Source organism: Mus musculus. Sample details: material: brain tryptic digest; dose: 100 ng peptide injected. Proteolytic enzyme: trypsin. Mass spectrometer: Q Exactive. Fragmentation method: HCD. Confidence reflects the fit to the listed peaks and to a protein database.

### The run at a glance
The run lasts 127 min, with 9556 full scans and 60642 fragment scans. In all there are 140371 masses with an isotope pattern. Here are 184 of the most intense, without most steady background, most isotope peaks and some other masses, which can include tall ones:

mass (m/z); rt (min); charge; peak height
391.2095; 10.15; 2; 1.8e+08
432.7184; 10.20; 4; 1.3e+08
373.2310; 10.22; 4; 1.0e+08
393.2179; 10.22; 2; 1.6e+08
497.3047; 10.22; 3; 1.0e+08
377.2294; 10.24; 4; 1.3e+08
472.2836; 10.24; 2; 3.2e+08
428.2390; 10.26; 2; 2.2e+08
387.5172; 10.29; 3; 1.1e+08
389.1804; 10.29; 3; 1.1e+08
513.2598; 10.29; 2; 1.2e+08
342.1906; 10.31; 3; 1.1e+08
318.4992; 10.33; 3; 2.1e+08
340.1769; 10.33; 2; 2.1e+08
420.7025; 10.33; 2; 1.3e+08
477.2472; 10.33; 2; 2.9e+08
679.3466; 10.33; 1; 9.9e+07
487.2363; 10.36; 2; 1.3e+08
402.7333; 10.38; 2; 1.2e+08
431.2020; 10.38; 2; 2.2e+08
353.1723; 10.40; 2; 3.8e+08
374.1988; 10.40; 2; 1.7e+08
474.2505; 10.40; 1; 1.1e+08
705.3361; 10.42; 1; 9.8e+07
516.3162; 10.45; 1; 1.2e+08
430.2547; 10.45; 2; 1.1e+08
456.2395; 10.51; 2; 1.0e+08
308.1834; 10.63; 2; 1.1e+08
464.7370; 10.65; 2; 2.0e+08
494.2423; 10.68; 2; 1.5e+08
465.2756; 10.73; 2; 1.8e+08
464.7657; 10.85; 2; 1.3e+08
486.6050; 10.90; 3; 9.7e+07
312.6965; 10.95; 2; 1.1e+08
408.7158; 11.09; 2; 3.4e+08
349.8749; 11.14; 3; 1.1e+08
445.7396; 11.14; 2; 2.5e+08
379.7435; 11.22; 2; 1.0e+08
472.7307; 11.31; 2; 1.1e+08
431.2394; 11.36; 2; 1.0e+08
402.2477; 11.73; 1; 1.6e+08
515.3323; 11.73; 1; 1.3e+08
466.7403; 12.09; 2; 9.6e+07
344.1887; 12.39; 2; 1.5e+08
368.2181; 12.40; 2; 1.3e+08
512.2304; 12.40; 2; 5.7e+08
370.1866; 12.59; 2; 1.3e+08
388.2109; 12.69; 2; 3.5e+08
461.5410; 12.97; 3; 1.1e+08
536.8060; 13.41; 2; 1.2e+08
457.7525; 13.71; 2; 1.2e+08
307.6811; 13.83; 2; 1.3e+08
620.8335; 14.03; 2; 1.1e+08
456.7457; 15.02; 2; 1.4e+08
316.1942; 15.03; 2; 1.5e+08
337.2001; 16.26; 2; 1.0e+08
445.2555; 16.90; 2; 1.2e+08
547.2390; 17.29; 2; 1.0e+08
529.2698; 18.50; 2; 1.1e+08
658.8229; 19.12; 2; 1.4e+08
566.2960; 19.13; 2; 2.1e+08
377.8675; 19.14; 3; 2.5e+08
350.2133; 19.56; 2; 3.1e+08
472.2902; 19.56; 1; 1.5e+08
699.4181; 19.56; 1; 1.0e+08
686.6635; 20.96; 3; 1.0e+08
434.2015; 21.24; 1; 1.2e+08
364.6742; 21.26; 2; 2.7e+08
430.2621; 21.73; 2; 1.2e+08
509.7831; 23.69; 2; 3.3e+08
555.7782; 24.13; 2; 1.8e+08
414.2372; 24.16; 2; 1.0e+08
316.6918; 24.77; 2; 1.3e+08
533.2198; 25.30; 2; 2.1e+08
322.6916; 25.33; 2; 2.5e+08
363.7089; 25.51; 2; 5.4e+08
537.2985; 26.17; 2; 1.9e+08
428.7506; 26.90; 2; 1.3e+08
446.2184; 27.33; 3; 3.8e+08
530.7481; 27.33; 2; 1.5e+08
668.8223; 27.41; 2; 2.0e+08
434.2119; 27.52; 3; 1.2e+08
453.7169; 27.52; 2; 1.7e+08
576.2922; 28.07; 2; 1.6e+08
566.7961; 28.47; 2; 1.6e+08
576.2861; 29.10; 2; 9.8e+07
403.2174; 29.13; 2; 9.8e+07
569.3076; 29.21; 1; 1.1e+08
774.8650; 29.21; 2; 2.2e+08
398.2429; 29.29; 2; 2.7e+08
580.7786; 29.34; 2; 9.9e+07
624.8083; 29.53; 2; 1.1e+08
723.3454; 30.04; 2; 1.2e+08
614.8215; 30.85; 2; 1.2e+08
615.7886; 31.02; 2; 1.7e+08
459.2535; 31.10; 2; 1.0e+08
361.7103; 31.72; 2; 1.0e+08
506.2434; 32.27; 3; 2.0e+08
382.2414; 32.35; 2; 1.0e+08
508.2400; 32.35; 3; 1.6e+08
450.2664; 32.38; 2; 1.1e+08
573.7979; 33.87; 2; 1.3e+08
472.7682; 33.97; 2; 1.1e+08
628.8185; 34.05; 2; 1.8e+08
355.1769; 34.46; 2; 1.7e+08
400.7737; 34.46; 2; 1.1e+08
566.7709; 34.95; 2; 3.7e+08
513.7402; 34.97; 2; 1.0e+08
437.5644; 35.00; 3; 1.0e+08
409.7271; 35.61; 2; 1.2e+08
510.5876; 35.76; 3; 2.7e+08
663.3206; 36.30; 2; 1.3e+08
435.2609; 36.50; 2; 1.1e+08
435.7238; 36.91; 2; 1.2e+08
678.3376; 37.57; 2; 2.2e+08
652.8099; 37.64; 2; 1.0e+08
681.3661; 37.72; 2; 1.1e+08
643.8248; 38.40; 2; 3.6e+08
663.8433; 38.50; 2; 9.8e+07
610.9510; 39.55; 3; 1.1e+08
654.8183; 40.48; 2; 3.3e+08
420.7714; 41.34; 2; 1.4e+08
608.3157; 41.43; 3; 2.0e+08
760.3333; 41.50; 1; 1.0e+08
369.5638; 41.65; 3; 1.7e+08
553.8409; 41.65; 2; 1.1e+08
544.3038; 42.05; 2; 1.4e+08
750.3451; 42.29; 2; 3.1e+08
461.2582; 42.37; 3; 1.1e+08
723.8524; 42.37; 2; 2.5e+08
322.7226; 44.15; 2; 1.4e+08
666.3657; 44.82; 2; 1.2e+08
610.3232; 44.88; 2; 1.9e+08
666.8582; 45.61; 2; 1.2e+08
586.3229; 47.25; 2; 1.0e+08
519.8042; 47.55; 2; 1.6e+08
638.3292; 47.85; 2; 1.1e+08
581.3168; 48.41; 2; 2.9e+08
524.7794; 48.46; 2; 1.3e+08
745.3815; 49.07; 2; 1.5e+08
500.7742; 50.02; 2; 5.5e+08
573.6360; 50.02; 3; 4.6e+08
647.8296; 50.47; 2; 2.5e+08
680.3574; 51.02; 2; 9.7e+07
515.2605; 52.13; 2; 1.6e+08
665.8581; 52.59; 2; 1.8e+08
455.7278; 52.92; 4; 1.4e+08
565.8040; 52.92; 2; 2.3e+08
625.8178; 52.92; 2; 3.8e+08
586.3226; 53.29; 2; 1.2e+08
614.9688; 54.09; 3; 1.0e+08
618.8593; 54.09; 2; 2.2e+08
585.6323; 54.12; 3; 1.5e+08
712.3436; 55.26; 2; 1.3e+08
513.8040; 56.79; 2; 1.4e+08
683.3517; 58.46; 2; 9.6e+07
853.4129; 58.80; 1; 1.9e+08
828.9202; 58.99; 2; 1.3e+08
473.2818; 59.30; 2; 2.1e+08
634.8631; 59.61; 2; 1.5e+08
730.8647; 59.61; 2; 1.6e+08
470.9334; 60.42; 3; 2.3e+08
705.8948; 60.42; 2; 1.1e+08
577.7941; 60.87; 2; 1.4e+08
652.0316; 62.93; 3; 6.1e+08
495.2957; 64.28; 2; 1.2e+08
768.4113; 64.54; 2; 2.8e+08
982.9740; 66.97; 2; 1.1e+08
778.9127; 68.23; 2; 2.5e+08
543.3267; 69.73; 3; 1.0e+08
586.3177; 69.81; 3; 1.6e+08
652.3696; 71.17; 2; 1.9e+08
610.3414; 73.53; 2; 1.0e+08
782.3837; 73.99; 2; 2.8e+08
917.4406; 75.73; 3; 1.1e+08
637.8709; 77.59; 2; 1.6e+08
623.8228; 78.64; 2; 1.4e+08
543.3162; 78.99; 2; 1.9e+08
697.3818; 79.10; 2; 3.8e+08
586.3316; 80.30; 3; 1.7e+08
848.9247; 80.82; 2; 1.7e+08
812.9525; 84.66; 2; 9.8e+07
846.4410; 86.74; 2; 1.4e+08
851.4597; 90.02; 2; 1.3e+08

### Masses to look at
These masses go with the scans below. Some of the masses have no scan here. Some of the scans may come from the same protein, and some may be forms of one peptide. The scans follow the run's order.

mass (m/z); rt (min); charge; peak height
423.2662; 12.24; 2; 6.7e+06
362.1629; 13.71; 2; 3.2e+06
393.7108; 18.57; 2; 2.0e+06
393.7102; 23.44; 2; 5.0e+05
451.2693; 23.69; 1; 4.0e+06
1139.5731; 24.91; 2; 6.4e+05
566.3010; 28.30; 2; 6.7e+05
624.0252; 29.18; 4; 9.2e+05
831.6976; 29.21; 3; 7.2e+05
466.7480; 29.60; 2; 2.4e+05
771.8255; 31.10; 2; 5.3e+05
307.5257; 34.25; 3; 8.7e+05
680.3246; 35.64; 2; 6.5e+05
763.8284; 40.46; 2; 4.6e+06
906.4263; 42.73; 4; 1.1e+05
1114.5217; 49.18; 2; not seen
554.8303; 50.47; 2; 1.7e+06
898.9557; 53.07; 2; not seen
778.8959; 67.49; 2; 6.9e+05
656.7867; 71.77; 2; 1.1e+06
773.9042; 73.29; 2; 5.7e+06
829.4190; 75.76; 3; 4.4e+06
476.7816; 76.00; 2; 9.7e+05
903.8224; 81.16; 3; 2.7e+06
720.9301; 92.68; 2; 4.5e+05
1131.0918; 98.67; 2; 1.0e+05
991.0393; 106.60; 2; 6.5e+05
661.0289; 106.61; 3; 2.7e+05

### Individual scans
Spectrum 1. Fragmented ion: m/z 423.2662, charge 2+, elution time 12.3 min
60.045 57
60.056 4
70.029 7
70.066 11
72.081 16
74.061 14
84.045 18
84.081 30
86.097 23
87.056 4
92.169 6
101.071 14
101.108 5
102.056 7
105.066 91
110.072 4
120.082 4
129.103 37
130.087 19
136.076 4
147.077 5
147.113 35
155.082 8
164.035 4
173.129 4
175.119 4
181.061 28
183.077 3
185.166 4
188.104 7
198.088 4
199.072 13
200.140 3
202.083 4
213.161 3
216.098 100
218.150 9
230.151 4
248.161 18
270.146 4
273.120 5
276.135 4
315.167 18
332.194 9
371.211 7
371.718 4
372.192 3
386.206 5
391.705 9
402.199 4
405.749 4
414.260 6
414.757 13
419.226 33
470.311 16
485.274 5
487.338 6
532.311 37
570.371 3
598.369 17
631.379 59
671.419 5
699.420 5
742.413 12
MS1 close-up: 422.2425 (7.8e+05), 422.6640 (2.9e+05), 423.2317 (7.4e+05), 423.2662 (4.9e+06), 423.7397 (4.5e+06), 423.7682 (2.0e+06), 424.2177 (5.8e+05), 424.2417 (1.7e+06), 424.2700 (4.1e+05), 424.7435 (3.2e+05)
Call: TNRLITK
P(correct): 98%
Source protein: Dynein, axonemal, heavy chain 10 (Dnah10, D3YYQ8)
Marked peaks: a1 (74.06), K-NH3 immonium (84.08), L/I immonium (86.10), N immonium (87.06), K immonium (101.11), y1-H2O (129.10), y1-NH3 (130.09), y1 (147.11), a2 (188.10), b2-H2O (198.09), b2-NH3 (199.07), b2 (216.10), y2-H2O (230.15), y2 (248.16), precursor-H2O++ (414.26), a5 (570.37), b5 (598.37), a6 (671.42), b6 (699.42)

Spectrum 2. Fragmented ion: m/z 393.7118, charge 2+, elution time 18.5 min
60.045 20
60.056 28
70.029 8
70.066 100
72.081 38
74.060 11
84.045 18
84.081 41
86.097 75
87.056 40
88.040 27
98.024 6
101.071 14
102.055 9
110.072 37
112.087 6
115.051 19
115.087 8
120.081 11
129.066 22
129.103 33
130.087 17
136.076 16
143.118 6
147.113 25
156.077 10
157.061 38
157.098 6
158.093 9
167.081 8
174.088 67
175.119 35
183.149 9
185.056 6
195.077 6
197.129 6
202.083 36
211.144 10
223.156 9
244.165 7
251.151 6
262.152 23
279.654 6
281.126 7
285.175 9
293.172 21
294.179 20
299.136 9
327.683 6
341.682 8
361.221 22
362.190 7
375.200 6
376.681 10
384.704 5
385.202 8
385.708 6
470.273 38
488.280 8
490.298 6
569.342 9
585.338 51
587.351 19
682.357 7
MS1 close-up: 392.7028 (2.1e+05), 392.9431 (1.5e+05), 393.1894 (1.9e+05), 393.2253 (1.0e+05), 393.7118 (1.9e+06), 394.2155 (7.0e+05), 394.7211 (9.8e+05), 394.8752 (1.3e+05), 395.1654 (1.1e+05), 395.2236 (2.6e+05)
Call: NSPEALR
P(correct): 65%
Alternatives: another sequence or form - 35%
Source protein: Very long chain fatty acid elongase 1 (Elovl1, Q9JLJ5), if the peptide is right
Marked peaks: S immonium (60.05), P immonium (70.07), E-H2O immonium (84.05), L/I immonium (86.10), a1 (87.06), E immonium (102.06), R-NH3 immonium (112.09), y1-NH3 (158.09), a2 (174.09), y1 (175.12), b2-NH3 (185.06), b2 (202.08), b3-H2O (281.13), y5++ (293.17), b3 (299.14), y6-H2O++ (327.68), precursor-H2O++ (384.70), y4-H2O (470.27), y4 (488.28), y5 (585.34)

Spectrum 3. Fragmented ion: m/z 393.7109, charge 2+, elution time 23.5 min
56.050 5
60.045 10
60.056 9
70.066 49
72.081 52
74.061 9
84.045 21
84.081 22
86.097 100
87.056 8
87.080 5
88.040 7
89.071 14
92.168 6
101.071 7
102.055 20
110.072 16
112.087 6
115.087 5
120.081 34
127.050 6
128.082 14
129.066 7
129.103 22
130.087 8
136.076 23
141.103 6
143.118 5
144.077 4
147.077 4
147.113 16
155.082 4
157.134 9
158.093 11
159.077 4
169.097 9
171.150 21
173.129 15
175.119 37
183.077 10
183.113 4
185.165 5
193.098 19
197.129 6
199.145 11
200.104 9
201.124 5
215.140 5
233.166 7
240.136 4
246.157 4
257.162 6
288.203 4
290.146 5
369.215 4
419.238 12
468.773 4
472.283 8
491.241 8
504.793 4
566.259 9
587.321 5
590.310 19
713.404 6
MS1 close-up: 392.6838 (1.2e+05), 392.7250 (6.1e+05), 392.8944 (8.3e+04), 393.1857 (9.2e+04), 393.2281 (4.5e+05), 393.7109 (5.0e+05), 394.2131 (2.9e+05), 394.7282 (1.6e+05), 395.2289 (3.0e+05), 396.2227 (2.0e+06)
Call: QADLSPR
P(correct): 80%
Alternatives: another sequence or form - 20%
Source protein: Ciliary microtubule inner protein 3 (Cimip3, Q8K168), if the peptide is right
Marked peaks: S immonium (60.05), P immonium (70.07), Q-NH3 immonium (84.05), L/I immonium (86.10), D immonium (88.04), a1 (101.07), R-NH3 immonium (112.09), y1-NH3 (158.09), y1 (175.12), b2-NH3 (183.08), b2 (200.10), y4 (472.28), y5 (587.32)

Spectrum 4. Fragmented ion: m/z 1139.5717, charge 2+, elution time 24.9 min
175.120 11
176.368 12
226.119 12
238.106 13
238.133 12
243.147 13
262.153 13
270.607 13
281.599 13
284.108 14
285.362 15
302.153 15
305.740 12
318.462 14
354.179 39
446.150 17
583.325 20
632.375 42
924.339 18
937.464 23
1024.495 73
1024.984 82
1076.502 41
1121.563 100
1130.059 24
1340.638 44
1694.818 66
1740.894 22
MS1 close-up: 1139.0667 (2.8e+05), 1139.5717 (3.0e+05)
Call: TKPQQPAGEPATQEQPTPESR via the M+1 peak
P(correct): 90%
Source protein: Rabphilin-3A (Rph3a, P47708)
Marked peaks: y1 (175.12), int. PAG (226.12), y2 (262.15), int. PQQ (354.18), b5 (583.33), b9 (937.46), y19++ (1024.50), precursor-H2O++ (1130.06), y12 (1340.64), y16 (1694.82)

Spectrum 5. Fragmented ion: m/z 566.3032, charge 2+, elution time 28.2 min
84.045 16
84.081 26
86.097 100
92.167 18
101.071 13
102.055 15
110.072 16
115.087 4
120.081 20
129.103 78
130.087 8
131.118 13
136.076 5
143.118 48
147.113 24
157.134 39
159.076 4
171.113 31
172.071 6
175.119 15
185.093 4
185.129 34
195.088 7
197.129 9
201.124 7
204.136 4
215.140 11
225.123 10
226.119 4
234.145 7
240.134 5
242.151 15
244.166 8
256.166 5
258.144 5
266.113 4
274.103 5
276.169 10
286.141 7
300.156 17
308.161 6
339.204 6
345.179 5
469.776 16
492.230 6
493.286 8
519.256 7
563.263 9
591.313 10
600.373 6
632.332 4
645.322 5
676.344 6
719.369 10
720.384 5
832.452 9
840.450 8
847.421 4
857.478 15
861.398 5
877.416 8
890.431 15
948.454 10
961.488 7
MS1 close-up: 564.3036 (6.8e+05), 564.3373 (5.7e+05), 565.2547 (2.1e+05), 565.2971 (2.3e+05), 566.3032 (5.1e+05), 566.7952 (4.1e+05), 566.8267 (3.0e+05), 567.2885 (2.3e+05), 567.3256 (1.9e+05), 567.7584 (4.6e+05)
Call: GLELQTQQSK
P(correct): 99%
Source protein: Presequence protease, mitochondrial (Pitrm1, Q8K411)
Marked peaks: E-H2O immonium (84.05), K-NH3 immonium (84.08), L/I immonium (86.10), Q immonium (101.07), E immonium (102.06), y1-H2O (129.10), y1-NH3 (130.09), a2 (143.12), y1 (147.11), b2 (171.11), y2 (234.15), b3 (300.16), y3-NH3 (345.18), y5 (591.31), y6 (719.37), y7 (832.45), y8 (961.49)

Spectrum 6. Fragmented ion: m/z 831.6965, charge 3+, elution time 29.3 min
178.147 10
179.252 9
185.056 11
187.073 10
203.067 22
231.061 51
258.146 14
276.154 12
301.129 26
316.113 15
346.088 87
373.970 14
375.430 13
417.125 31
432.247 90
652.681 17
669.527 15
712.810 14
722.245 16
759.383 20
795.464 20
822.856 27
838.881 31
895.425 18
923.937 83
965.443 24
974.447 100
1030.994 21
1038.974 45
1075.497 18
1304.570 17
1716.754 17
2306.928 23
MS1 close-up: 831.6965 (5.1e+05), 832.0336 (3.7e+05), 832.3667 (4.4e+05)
Call: DDDAETGLTDGEEKEEPKEEEK
P(correct): 90%
Source protein: Synaptotagmin-1 (Syt1, P46096)
Marked peaks: int. DA (187.07), a2 (203.07), b2 (231.06), y2-H2O (258.15), y2 (276.15), int. DAE (316.11), b3 (346.09), b4 (417.13), y6 (759.38), y14++ (838.88), y15++ (895.43), y16++ (923.94), y17-H2O++ (965.44), y17++ (974.45), y18++ (1038.97)

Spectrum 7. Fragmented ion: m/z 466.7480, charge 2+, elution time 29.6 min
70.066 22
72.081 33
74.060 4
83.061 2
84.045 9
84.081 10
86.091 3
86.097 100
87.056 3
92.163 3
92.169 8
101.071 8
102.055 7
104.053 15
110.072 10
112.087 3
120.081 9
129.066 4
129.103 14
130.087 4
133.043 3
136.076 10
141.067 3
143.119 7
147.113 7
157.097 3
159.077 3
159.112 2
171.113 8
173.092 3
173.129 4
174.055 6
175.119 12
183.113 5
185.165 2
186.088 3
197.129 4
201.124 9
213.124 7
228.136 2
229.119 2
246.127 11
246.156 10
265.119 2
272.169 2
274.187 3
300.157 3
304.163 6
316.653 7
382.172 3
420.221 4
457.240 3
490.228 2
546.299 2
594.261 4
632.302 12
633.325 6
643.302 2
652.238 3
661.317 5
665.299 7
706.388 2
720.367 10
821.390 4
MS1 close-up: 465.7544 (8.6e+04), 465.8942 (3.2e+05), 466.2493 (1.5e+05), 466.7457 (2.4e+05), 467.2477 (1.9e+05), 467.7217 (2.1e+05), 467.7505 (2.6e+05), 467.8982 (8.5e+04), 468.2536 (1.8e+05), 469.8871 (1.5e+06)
Call: (ac)-GLSSNSAVR
P(correct): 98%
Source protein: CDGSH iron-sulfur domain-containing protein 1 (Cisd1, Q91WS0)
Marked peaks: V immonium (72.08), L/I immonium (86.10), N immonium (87.06), R-NH3 immonium (112.09), y1 (175.12), b2 (213.12), y2 (274.19), b3 (300.16), y5 (546.30), y6 (633.33), y7 (720.37)

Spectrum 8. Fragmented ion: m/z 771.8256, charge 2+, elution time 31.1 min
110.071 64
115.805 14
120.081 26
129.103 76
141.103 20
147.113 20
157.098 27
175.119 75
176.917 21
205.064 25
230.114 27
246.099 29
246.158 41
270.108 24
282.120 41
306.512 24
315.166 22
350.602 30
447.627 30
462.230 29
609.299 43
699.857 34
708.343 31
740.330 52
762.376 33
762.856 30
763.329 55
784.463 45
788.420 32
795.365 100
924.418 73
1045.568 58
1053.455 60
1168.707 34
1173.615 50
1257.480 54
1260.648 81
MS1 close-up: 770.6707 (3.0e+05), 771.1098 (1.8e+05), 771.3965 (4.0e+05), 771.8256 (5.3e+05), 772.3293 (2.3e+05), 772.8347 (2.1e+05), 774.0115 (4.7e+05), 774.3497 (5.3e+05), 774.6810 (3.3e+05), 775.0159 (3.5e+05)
Call: VGEGM(ox)EEGEFSEAR
P(correct): 99%
Source protein: Tubulin alpha-1A chain (Tuba1a, P68369) (or a close relative)
Marked peaks: F immonium (120.08), a2 (129.10), b2 (157.10), y1 (175.12), y2 (246.16), y4 (462.23), y5 (609.30), y7 (795.37), y8 (924.42), y9 (1053.46)

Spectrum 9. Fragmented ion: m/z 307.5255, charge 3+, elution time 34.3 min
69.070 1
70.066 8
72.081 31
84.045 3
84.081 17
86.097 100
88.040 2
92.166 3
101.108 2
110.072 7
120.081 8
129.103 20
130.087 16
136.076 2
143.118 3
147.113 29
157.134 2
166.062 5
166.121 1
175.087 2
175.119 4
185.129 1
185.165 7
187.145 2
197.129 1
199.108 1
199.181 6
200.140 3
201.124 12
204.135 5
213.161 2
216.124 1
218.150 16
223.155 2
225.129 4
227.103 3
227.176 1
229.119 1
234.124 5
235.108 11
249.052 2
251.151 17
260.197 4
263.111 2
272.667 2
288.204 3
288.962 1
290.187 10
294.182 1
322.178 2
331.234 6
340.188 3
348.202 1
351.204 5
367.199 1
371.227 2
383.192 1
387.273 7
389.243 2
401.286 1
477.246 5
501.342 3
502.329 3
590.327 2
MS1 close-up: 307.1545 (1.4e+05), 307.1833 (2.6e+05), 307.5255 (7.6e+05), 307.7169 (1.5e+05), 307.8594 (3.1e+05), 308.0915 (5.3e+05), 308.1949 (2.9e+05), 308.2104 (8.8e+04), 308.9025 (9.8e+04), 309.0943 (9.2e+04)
Call: IHPELLAK
P(correct): 99%
Source protein: Core histone macro-H2A.1 (Macroh2a1, Q9QZQ8) (or a close relative)
Marked peaks: P immonium (70.07), E-H2O immonium (84.05), K-NH3 immonium (84.08), L/I immonium (86.10), K immonium (101.11), H immonium (110.07), y1-H2O (129.10), y1-NH3 (130.09), y1 (147.11), int. LA-CO (157.13), y3++ (166.12), int. LA (185.13), int. PE-CO (199.11), int. LL-CO (199.18), y2-H2O (200.14), y2-NH3 (201.12), y2 (218.15), a2 (223.16), int. PE (227.10), int. LL (227.18), b2 (251.15), int. PEL-H2O (322.18), y3 (331.23), int. PEL (340.19), b3 (348.20), b4 (477.25), b5 (590.33)

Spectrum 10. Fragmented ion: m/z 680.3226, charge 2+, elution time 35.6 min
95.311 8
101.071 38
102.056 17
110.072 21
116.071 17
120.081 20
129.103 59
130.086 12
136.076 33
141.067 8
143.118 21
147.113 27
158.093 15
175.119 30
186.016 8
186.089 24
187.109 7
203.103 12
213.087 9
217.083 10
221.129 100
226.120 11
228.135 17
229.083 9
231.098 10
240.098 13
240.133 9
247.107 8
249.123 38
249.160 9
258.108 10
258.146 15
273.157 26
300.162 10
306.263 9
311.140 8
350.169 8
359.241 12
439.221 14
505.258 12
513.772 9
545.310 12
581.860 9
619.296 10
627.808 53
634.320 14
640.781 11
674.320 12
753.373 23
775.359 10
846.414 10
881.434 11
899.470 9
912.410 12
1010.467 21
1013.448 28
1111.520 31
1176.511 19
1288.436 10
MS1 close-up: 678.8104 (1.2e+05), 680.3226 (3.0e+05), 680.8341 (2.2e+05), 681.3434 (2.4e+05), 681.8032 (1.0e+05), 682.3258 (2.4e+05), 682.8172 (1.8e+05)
Call: TFTEQSNIYEK
P(correct): 90%
Source protein: Dystonin (Dst, Q91ZU6)
Marked peaks: Q immonium (101.07), E immonium (102.06), F immonium (120.08), y1-H2O (129.10), y1-NH3 (130.09), Y immonium (136.08), y1 (147.11), a2 (221.13), b2 (249.12), y2-H2O (258.15), b3 (350.17), y3 (439.22), y6 (753.37), y7 (881.43), y8 (1010.47), y9 (1111.52)

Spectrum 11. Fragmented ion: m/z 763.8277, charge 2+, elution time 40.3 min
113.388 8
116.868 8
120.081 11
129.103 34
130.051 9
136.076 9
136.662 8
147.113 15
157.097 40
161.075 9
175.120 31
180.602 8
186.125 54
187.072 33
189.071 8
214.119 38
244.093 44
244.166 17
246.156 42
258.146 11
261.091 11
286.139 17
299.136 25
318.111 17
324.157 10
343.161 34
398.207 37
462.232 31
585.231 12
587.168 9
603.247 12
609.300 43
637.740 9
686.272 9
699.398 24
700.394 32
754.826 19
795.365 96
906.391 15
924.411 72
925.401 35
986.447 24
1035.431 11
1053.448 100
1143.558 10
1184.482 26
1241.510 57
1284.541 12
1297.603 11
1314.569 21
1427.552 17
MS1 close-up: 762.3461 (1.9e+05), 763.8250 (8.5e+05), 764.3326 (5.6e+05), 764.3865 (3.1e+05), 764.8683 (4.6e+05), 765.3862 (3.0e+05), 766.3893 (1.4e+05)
Compared with scan 8, the neutral mass is about 16.00 Da lighter. The peaks in common include that scan's b2, y1, y2, y4, y5, y7, y8 and y9.
Call: VGEGMEEGEFSEAR
P(correct): 99%
Source protein: Tubulin alpha-1A chain (Tuba1a, P68369) (or a close relative)
Marked peaks: F immonium (120.08), a2 (129.10), b2 (157.10), int. GM-CO (161.08), y1 (175.12), int. GE (187.07), int. GM (189.07), int. GEG (244.09), y2 (246.16), a3 (258.15), int. ME (261.09), b3 (286.14), int. EGM (318.11), b4 (343.16), y4 (462.23), b6-H2O (585.23), b6 (603.25), y5 (609.30), precursor-H2O++ (754.83), y7 (795.37), y8-H2O (906.39), y8 (924.41), y9-H2O (1035.43), y9 (1053.45), y10 (1184.48), y11 (1241.51)

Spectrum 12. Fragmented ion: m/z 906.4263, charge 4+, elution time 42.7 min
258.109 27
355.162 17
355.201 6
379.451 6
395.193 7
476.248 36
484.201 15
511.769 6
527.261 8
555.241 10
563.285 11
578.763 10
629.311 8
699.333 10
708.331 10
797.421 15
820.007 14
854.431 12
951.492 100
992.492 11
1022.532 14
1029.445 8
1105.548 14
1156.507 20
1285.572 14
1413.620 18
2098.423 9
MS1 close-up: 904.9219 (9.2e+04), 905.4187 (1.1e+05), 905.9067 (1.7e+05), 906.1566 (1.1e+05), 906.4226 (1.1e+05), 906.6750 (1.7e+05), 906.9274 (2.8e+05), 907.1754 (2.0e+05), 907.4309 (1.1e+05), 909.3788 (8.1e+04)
Call: (cam)-AEPEKSEGAAEEQPEPAPAPEQEAAAPGPAAGGEAPK
P(correct): 40%
Alternatives: another sequence or form - 60%
Source protein: Brain acid soluble protein 1 (Basp1, Q91XV3), if the peptide is right
Marked peaks: b2 (258.11), b3 (355.16), int. PEK (355.20), int. PEPA (395.19), y11++ (476.25), b4 (484.20), y12++ (511.77), int. PEQEA (555.24), int. PEPAPA (563.29), b11++ (578.76), b6 (699.33), y9 (797.42), y10 (854.43), y11 (951.49), y22++ (992.49), y12 (1022.53), y24++ (1105.55), b11 (1156.51), b12 (1285.57), b13 (1413.62)

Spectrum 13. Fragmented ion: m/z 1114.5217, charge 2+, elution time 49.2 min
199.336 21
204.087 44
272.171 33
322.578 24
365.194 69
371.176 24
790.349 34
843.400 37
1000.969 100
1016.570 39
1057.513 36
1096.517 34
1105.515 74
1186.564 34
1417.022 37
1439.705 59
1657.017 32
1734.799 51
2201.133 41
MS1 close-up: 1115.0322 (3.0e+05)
Call: NLHQ(deam)SNFSLSGAQIDDNNPR
P(correct): 65%
Alternatives: NLHQSNFSLSGAQIDDNNPR via the M+1 peak - 15%; NLHQSN(deam)FSLSGAQIDDNNPR - 5%
Source protein: Dihydropyrimidinase-related protein 1 (Crmp1, P97427)
Marked peaks (first sequence): y2 (272.17), b3 (365.19), y7 (843.40), y18++ (1000.97), y19++ (1057.51), precursor-H2O++ (1105.52), b11 (1186.56), y16 (1734.80)

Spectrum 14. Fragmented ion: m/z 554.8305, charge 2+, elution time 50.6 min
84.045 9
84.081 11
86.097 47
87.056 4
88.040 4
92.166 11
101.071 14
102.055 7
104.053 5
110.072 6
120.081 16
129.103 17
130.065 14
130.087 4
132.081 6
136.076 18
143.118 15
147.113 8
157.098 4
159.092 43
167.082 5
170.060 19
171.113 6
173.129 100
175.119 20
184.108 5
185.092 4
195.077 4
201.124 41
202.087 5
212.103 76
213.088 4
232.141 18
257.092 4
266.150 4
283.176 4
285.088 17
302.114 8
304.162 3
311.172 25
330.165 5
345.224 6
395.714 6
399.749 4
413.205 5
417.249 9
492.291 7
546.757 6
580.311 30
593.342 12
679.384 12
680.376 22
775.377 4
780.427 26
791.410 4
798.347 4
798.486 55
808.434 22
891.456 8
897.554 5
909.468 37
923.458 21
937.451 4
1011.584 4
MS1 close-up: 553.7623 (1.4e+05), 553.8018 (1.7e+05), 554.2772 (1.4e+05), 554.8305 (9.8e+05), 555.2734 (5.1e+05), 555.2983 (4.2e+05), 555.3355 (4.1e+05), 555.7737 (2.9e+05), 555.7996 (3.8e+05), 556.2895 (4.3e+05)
Call: PNVPNVIVTR
P(correct): 45%
Alternatives: another sequence or form - 55%
Source protein: Rho GDP-dissociation inhibitor 1 (Arhgdia, Q99PT1), if the peptide is right
Marked peaks: L/I immonium (86.10), N immonium (87.06), y1 (175.12), a2 (184.11), b2-NH3 (195.08), b2 (212.10), a3 (283.18), b3 (311.17), y7++ (399.75), y7 (798.49), y8 (897.55)

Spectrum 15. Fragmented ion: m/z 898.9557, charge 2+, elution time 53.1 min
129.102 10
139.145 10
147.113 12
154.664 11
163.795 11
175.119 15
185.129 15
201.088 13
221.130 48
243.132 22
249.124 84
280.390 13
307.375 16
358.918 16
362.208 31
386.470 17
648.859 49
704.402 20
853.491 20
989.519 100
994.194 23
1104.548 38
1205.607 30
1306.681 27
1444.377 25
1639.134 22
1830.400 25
Call: TFIETTDPSTASSLQAK
P(correct): 90%
Source protein: Dystonin (Dst, Q91ZU6)
Marked peaks: y1-H2O (129.10), y1 (147.11), a2 (221.13), int. IE (243.13), b2 (249.12), b3 (362.21), y7 (704.40), y10 (989.52), y11 (1104.55), y12 (1205.61)

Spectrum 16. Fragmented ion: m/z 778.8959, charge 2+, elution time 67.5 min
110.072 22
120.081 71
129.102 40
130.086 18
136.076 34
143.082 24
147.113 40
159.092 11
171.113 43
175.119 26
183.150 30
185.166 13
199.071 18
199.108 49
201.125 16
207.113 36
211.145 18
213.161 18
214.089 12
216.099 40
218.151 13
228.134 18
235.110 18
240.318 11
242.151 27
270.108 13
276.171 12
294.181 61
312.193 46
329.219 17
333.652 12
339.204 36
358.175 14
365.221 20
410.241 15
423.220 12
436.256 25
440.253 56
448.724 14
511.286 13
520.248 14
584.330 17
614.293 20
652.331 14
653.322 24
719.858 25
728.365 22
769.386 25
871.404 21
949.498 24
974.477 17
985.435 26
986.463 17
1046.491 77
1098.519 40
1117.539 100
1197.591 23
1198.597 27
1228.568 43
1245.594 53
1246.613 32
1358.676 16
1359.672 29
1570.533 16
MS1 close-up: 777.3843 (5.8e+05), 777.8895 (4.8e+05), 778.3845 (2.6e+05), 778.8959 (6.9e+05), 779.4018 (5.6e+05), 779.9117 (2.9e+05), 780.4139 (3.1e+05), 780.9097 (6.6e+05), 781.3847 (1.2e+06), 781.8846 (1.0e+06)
Call: TPIQAGGYGEFAAFK
P(correct): 99%
Source protein: Isoform 1 of Serine/threonine-protein kinase B-raf (Braf, P28028-1)
Marked peaks: F immonium (120.08), y1-H2O (129.10), y1-NH3 (130.09), Y immonium (136.08), int. AA (143.08), y1 (147.11), a2 (171.11), int. PI-CO (183.15), b2 (199.11), int. PI (211.15), int. IQ (242.15), y2-H2O (276.17), y2 (294.18), b3 (312.19), int. PIQ (339.20), y3 (365.22), int. PIQA (410.24), b4-NH3 (423.22), y4 (436.26), b4 (440.25), b5 (511.29), y12-H2O++ (614.29), y14-NH3++ (719.86), y14++ (728.37), y7 (769.39), b10 (974.48), y10 (1046.49), y11 (1117.54), y12-NH3 (1228.57), y12 (1245.59), y13 (1358.68)

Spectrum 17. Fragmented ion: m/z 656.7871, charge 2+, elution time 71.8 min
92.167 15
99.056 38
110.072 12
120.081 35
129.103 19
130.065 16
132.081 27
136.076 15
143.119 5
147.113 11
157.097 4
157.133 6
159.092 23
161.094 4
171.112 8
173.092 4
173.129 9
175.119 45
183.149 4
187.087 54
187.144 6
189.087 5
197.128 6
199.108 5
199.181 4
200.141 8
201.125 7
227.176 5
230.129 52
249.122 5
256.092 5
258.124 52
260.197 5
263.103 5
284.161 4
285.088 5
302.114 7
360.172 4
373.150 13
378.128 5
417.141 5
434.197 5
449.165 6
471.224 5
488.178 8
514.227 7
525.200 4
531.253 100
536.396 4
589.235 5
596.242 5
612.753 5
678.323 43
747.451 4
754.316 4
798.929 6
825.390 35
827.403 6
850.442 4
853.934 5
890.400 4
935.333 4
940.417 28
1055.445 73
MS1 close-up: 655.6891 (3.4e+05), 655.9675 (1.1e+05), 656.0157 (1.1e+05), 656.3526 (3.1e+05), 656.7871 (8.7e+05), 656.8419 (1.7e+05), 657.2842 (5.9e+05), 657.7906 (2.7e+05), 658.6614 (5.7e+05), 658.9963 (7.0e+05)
Call: AWDDFFPGSDR
P(correct): 99%
Source protein: PRA1 family protein 3 (Arl6ip5, Q8R5J9)
Marked peaks: F immonium (120.08), W immonium (159.09), y1 (175.12), a2 (230.13), b2 (258.12), int. DF (263.10), int. WD (302.11), b3 (373.15), int. DDF (378.13), int. WDD (417.14), y4 (434.20), b4 (488.18), y5-NH3 (514.23), int. DDFF (525.20), y5 (531.25), y10-NH3++ (612.75), y6 (678.32), y7 (825.39), y8 (940.42), y9 (1055.45)

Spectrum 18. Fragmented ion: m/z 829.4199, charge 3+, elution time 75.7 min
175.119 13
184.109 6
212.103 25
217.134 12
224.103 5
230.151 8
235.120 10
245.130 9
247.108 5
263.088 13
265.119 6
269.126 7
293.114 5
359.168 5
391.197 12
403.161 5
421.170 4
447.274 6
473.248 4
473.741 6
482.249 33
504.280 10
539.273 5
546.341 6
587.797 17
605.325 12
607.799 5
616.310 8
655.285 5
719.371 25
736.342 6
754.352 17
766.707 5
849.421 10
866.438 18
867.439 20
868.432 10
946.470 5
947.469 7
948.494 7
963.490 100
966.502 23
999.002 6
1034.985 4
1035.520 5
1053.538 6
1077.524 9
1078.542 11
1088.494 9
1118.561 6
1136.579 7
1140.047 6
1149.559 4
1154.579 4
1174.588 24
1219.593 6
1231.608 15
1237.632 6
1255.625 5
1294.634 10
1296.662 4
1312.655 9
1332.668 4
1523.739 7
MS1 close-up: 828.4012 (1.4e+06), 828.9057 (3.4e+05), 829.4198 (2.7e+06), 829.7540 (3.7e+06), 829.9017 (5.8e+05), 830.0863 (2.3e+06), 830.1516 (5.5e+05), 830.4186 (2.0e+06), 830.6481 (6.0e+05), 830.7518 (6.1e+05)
Call: EYQPHVIVSTTGPNPFNTLTDR
P(correct): 99%
Source protein: Alpha-adducin (Add1, Q9QYC0)
Marked peaks: y1 (175.12), int. PN-CO (184.11), int. PN (212.10), int. PF-CO (217.13), int. PH (235.12), int. PF (245.13), a2 (265.12), int. GPN (269.13), b2 (293.11), y3 (391.20), b3-H2O (403.16), b3 (421.17), int. PHVI (447.27), y8-H2O++ (473.25), y8-NH3++ (473.74), y8++ (482.25), y4 (504.28), y9++ (539.27), int. PHVIV (546.34), y10++ (587.80), y5 (605.33), y11-NH3++ (607.80), y11++ (616.31), b5 (655.29), y6 (719.37), b6-H2O (736.34), b6 (754.35), b7-H2O (849.42), y7 (866.44), b7 (867.44), y8-NH3 (946.47), b8-H2O (948.49), y8 (963.49), b8 (966.50), b9-H2O (1035.52), b9 (1053.54), y9 (1077.52), b10-H2O (1136.58), b10 (1154.58), y10 (1174.59), y11 (1231.61), b11-H2O (1237.63), b11 (1255.63), b12-H2O (1294.63), b12 (1312.66), y12 (1332.67), b14 (1523.74)

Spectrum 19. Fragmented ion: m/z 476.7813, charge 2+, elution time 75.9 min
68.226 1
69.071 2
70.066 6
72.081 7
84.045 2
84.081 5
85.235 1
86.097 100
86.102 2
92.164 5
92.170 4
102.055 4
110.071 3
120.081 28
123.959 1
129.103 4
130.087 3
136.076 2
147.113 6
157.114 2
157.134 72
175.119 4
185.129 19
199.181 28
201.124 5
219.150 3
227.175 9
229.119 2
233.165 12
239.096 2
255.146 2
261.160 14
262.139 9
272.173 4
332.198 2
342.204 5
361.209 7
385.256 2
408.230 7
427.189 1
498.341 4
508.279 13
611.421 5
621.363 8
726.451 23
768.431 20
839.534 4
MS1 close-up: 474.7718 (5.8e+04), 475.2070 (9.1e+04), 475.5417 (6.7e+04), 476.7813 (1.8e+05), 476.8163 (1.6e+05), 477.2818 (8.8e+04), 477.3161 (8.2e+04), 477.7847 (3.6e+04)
Call: AIFLFVDK
P(correct): 99%
Source protein: Gamma-aminobutyric acid receptor-associated protein-like 2 (Gabarapl2, P60521)
Marked peaks: V immonium (72.08), K-NH3 immonium (84.08), L/I immonium (86.10), F immonium (120.08), y1-H2O (129.10), y1-NH3 (130.09), y1 (147.11), a2 (157.13), b2 (185.13), int. IF-CO (233.17), int. IF (261.16), y2 (262.14), b3 (332.20), y3 (361.21), int. FLF (408.23), y4 (508.28), y5 (621.36), y6 (768.43)
Probable co-eluting peptide: IIDLIIPR, 2+, precursor 476.82. Ions: y1 (175.12), b2 (227.18), y2 (272.17), b3 (342.20), y3 (385.26), y4 (498.34), y5 (611.42), y6 (726.45), y7 (839.53)

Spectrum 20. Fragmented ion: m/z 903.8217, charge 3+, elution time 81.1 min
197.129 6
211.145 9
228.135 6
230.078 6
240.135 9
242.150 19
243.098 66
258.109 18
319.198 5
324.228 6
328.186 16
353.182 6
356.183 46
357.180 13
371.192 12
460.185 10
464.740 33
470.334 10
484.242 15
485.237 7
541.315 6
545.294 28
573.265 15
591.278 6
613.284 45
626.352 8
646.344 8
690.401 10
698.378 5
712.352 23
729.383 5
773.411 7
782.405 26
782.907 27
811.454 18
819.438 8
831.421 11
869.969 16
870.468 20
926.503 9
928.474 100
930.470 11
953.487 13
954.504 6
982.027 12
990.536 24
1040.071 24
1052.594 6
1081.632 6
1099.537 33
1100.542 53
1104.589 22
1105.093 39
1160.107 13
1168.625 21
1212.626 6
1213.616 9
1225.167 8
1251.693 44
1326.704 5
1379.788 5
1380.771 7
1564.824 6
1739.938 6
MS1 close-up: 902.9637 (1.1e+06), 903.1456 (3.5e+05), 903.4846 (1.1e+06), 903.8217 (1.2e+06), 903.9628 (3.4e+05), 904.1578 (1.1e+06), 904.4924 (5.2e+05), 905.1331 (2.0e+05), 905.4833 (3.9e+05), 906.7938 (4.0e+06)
Call: no confident match

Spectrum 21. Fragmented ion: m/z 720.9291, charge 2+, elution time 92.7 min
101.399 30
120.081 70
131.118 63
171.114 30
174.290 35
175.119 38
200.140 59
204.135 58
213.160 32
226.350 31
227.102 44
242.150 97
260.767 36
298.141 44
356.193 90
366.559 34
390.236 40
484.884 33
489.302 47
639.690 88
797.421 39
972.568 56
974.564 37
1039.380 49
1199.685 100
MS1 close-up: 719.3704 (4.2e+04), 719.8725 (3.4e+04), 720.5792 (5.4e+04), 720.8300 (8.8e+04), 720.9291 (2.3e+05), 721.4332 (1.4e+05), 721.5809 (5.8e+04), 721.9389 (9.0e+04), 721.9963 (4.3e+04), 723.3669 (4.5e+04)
Call: LQNILEQIVSVGK
P(correct): 99%
Source protein: Glutamate receptor 4 (Gria4, Q9Z2W8)
Marked peaks: y2 (204.14), b2 (242.15), b3 (356.19), y4 (390.24), y5 (489.30), y9 (972.57), y11 (1199.69)

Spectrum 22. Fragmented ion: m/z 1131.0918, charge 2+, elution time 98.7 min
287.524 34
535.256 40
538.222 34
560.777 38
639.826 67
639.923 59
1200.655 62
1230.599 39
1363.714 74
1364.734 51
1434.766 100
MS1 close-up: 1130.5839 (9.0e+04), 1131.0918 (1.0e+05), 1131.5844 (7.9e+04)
Call: VAQPTAEQAQAFKNEMQVLR via the M+2 peak
P(correct): 60%
Alternatives: SINPDEAVAYGAAVQAAILSGDK via the M+1 peak - 15%; another sequence or form - 25%
Source protein: Serine/threonine-protein kinase A-Raf (Araf, P04627), if the peptide is right
Marked peaks (first sequence): y11 (1363.71), y12 (1434.77)

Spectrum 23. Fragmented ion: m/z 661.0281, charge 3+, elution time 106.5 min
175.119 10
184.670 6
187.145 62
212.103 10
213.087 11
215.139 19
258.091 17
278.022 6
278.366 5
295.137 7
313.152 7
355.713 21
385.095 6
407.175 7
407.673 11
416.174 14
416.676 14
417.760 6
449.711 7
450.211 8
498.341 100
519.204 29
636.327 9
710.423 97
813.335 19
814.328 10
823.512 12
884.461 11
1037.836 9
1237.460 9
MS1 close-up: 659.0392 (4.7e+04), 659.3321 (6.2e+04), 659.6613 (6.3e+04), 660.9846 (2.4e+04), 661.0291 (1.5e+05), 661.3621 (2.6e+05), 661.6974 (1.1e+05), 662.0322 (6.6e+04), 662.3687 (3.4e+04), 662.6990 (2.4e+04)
Call: TIPC(cam)FNPNTLLPDPLLR
P(correct): 90%
Source protein: Carbonic anhydrase-related protein (Ca8, P28651)
Marked peaks: y1 (175.12), a2 (187.15), int. NP (212.10), int. PD (213.09), b2 (215.14), int. PC(cam) (258.09), int. PNT (313.15), y6++ (355.71), y4 (498.34), int. PC(cam)FN (519.20), y6 (710.42), y7 (823.51)

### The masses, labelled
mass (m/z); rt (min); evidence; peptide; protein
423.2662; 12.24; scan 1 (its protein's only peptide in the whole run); TNRLITK; Dnah10 (rests on one peptide)
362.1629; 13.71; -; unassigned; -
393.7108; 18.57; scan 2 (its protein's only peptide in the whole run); NSPEALR (uncertain); Elovl1, if the peptide is right (rests on one peptide)
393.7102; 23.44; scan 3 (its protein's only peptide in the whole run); QADLSPR (uncertain); Cimip3, if the peptide is right (rests on one peptide)
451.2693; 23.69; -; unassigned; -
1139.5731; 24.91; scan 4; TKPQQPAGEPATQEQPTPESR via the M+1 peak; Rph3a
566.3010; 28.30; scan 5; GLELQTQQSK; Pitrm1
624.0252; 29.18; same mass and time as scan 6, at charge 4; DDDAETGLTDGEEKEEPKEEEK; Syt1
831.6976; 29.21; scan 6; DDDAETGLTDGEEKEEPKEEEK; Syt1
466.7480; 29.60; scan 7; (ac)-GLSSNSAVR; Cisd1
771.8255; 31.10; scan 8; VGEGM(ox)EEGEFSEAR; Tuba1a (or a close relative)
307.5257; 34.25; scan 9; IHPELLAK; Macroh2a1 (or a close relative)
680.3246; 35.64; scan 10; TFTEQSNIYEK; Dst
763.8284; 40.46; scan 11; VGEGMEEGEFSEAR; Tuba1a (or a close relative)
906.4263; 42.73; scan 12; (cam)-AEPEKSEGAAEEQPEPAPAPEQEAAAPGPAAGGEAPK (only a guess); Basp1, if the peptide is right
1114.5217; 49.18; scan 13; NLHQ(deam)SNFSLSGAQIDDNNPR (modification uncertain); Crmp1
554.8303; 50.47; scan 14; PNVPNVIVTR (only a guess); Arhgdia, if the peptide is right
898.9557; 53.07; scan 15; TFIETTDPSTASSLQAK; Dst
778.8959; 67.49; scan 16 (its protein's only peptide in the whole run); TPIQAGGYGEFAAFK; Braf (rests on one peptide)
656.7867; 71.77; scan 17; AWDDFFPGSDR; Arl6ip5
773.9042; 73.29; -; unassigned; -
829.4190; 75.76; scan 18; EYQPHVIVSTTGPNPFNTLTDR; Add1
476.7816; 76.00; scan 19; AIFLFVDK; Gabarapl2
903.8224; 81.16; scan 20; unassigned; -
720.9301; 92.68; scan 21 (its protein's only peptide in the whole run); LQNILEQIVSVGK; Gria4 (rests on one peptide)
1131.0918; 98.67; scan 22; VAQPTAEQAQAFKNEMQVLR via the M+2 peak (uncertain); Araf, if the peptide is right
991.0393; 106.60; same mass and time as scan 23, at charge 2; TIPC(cam)FNPNTLLPDPLLR; Ca8
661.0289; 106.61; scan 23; TIPC(cam)FNPNTLLPDPLLR; Ca8

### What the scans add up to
- Scans 10 and 15: 2 peptides of Dystonin (Dst, Q91ZU6). These scans cover residues 4154-4170 and 4826-4836 of its 7393 residues.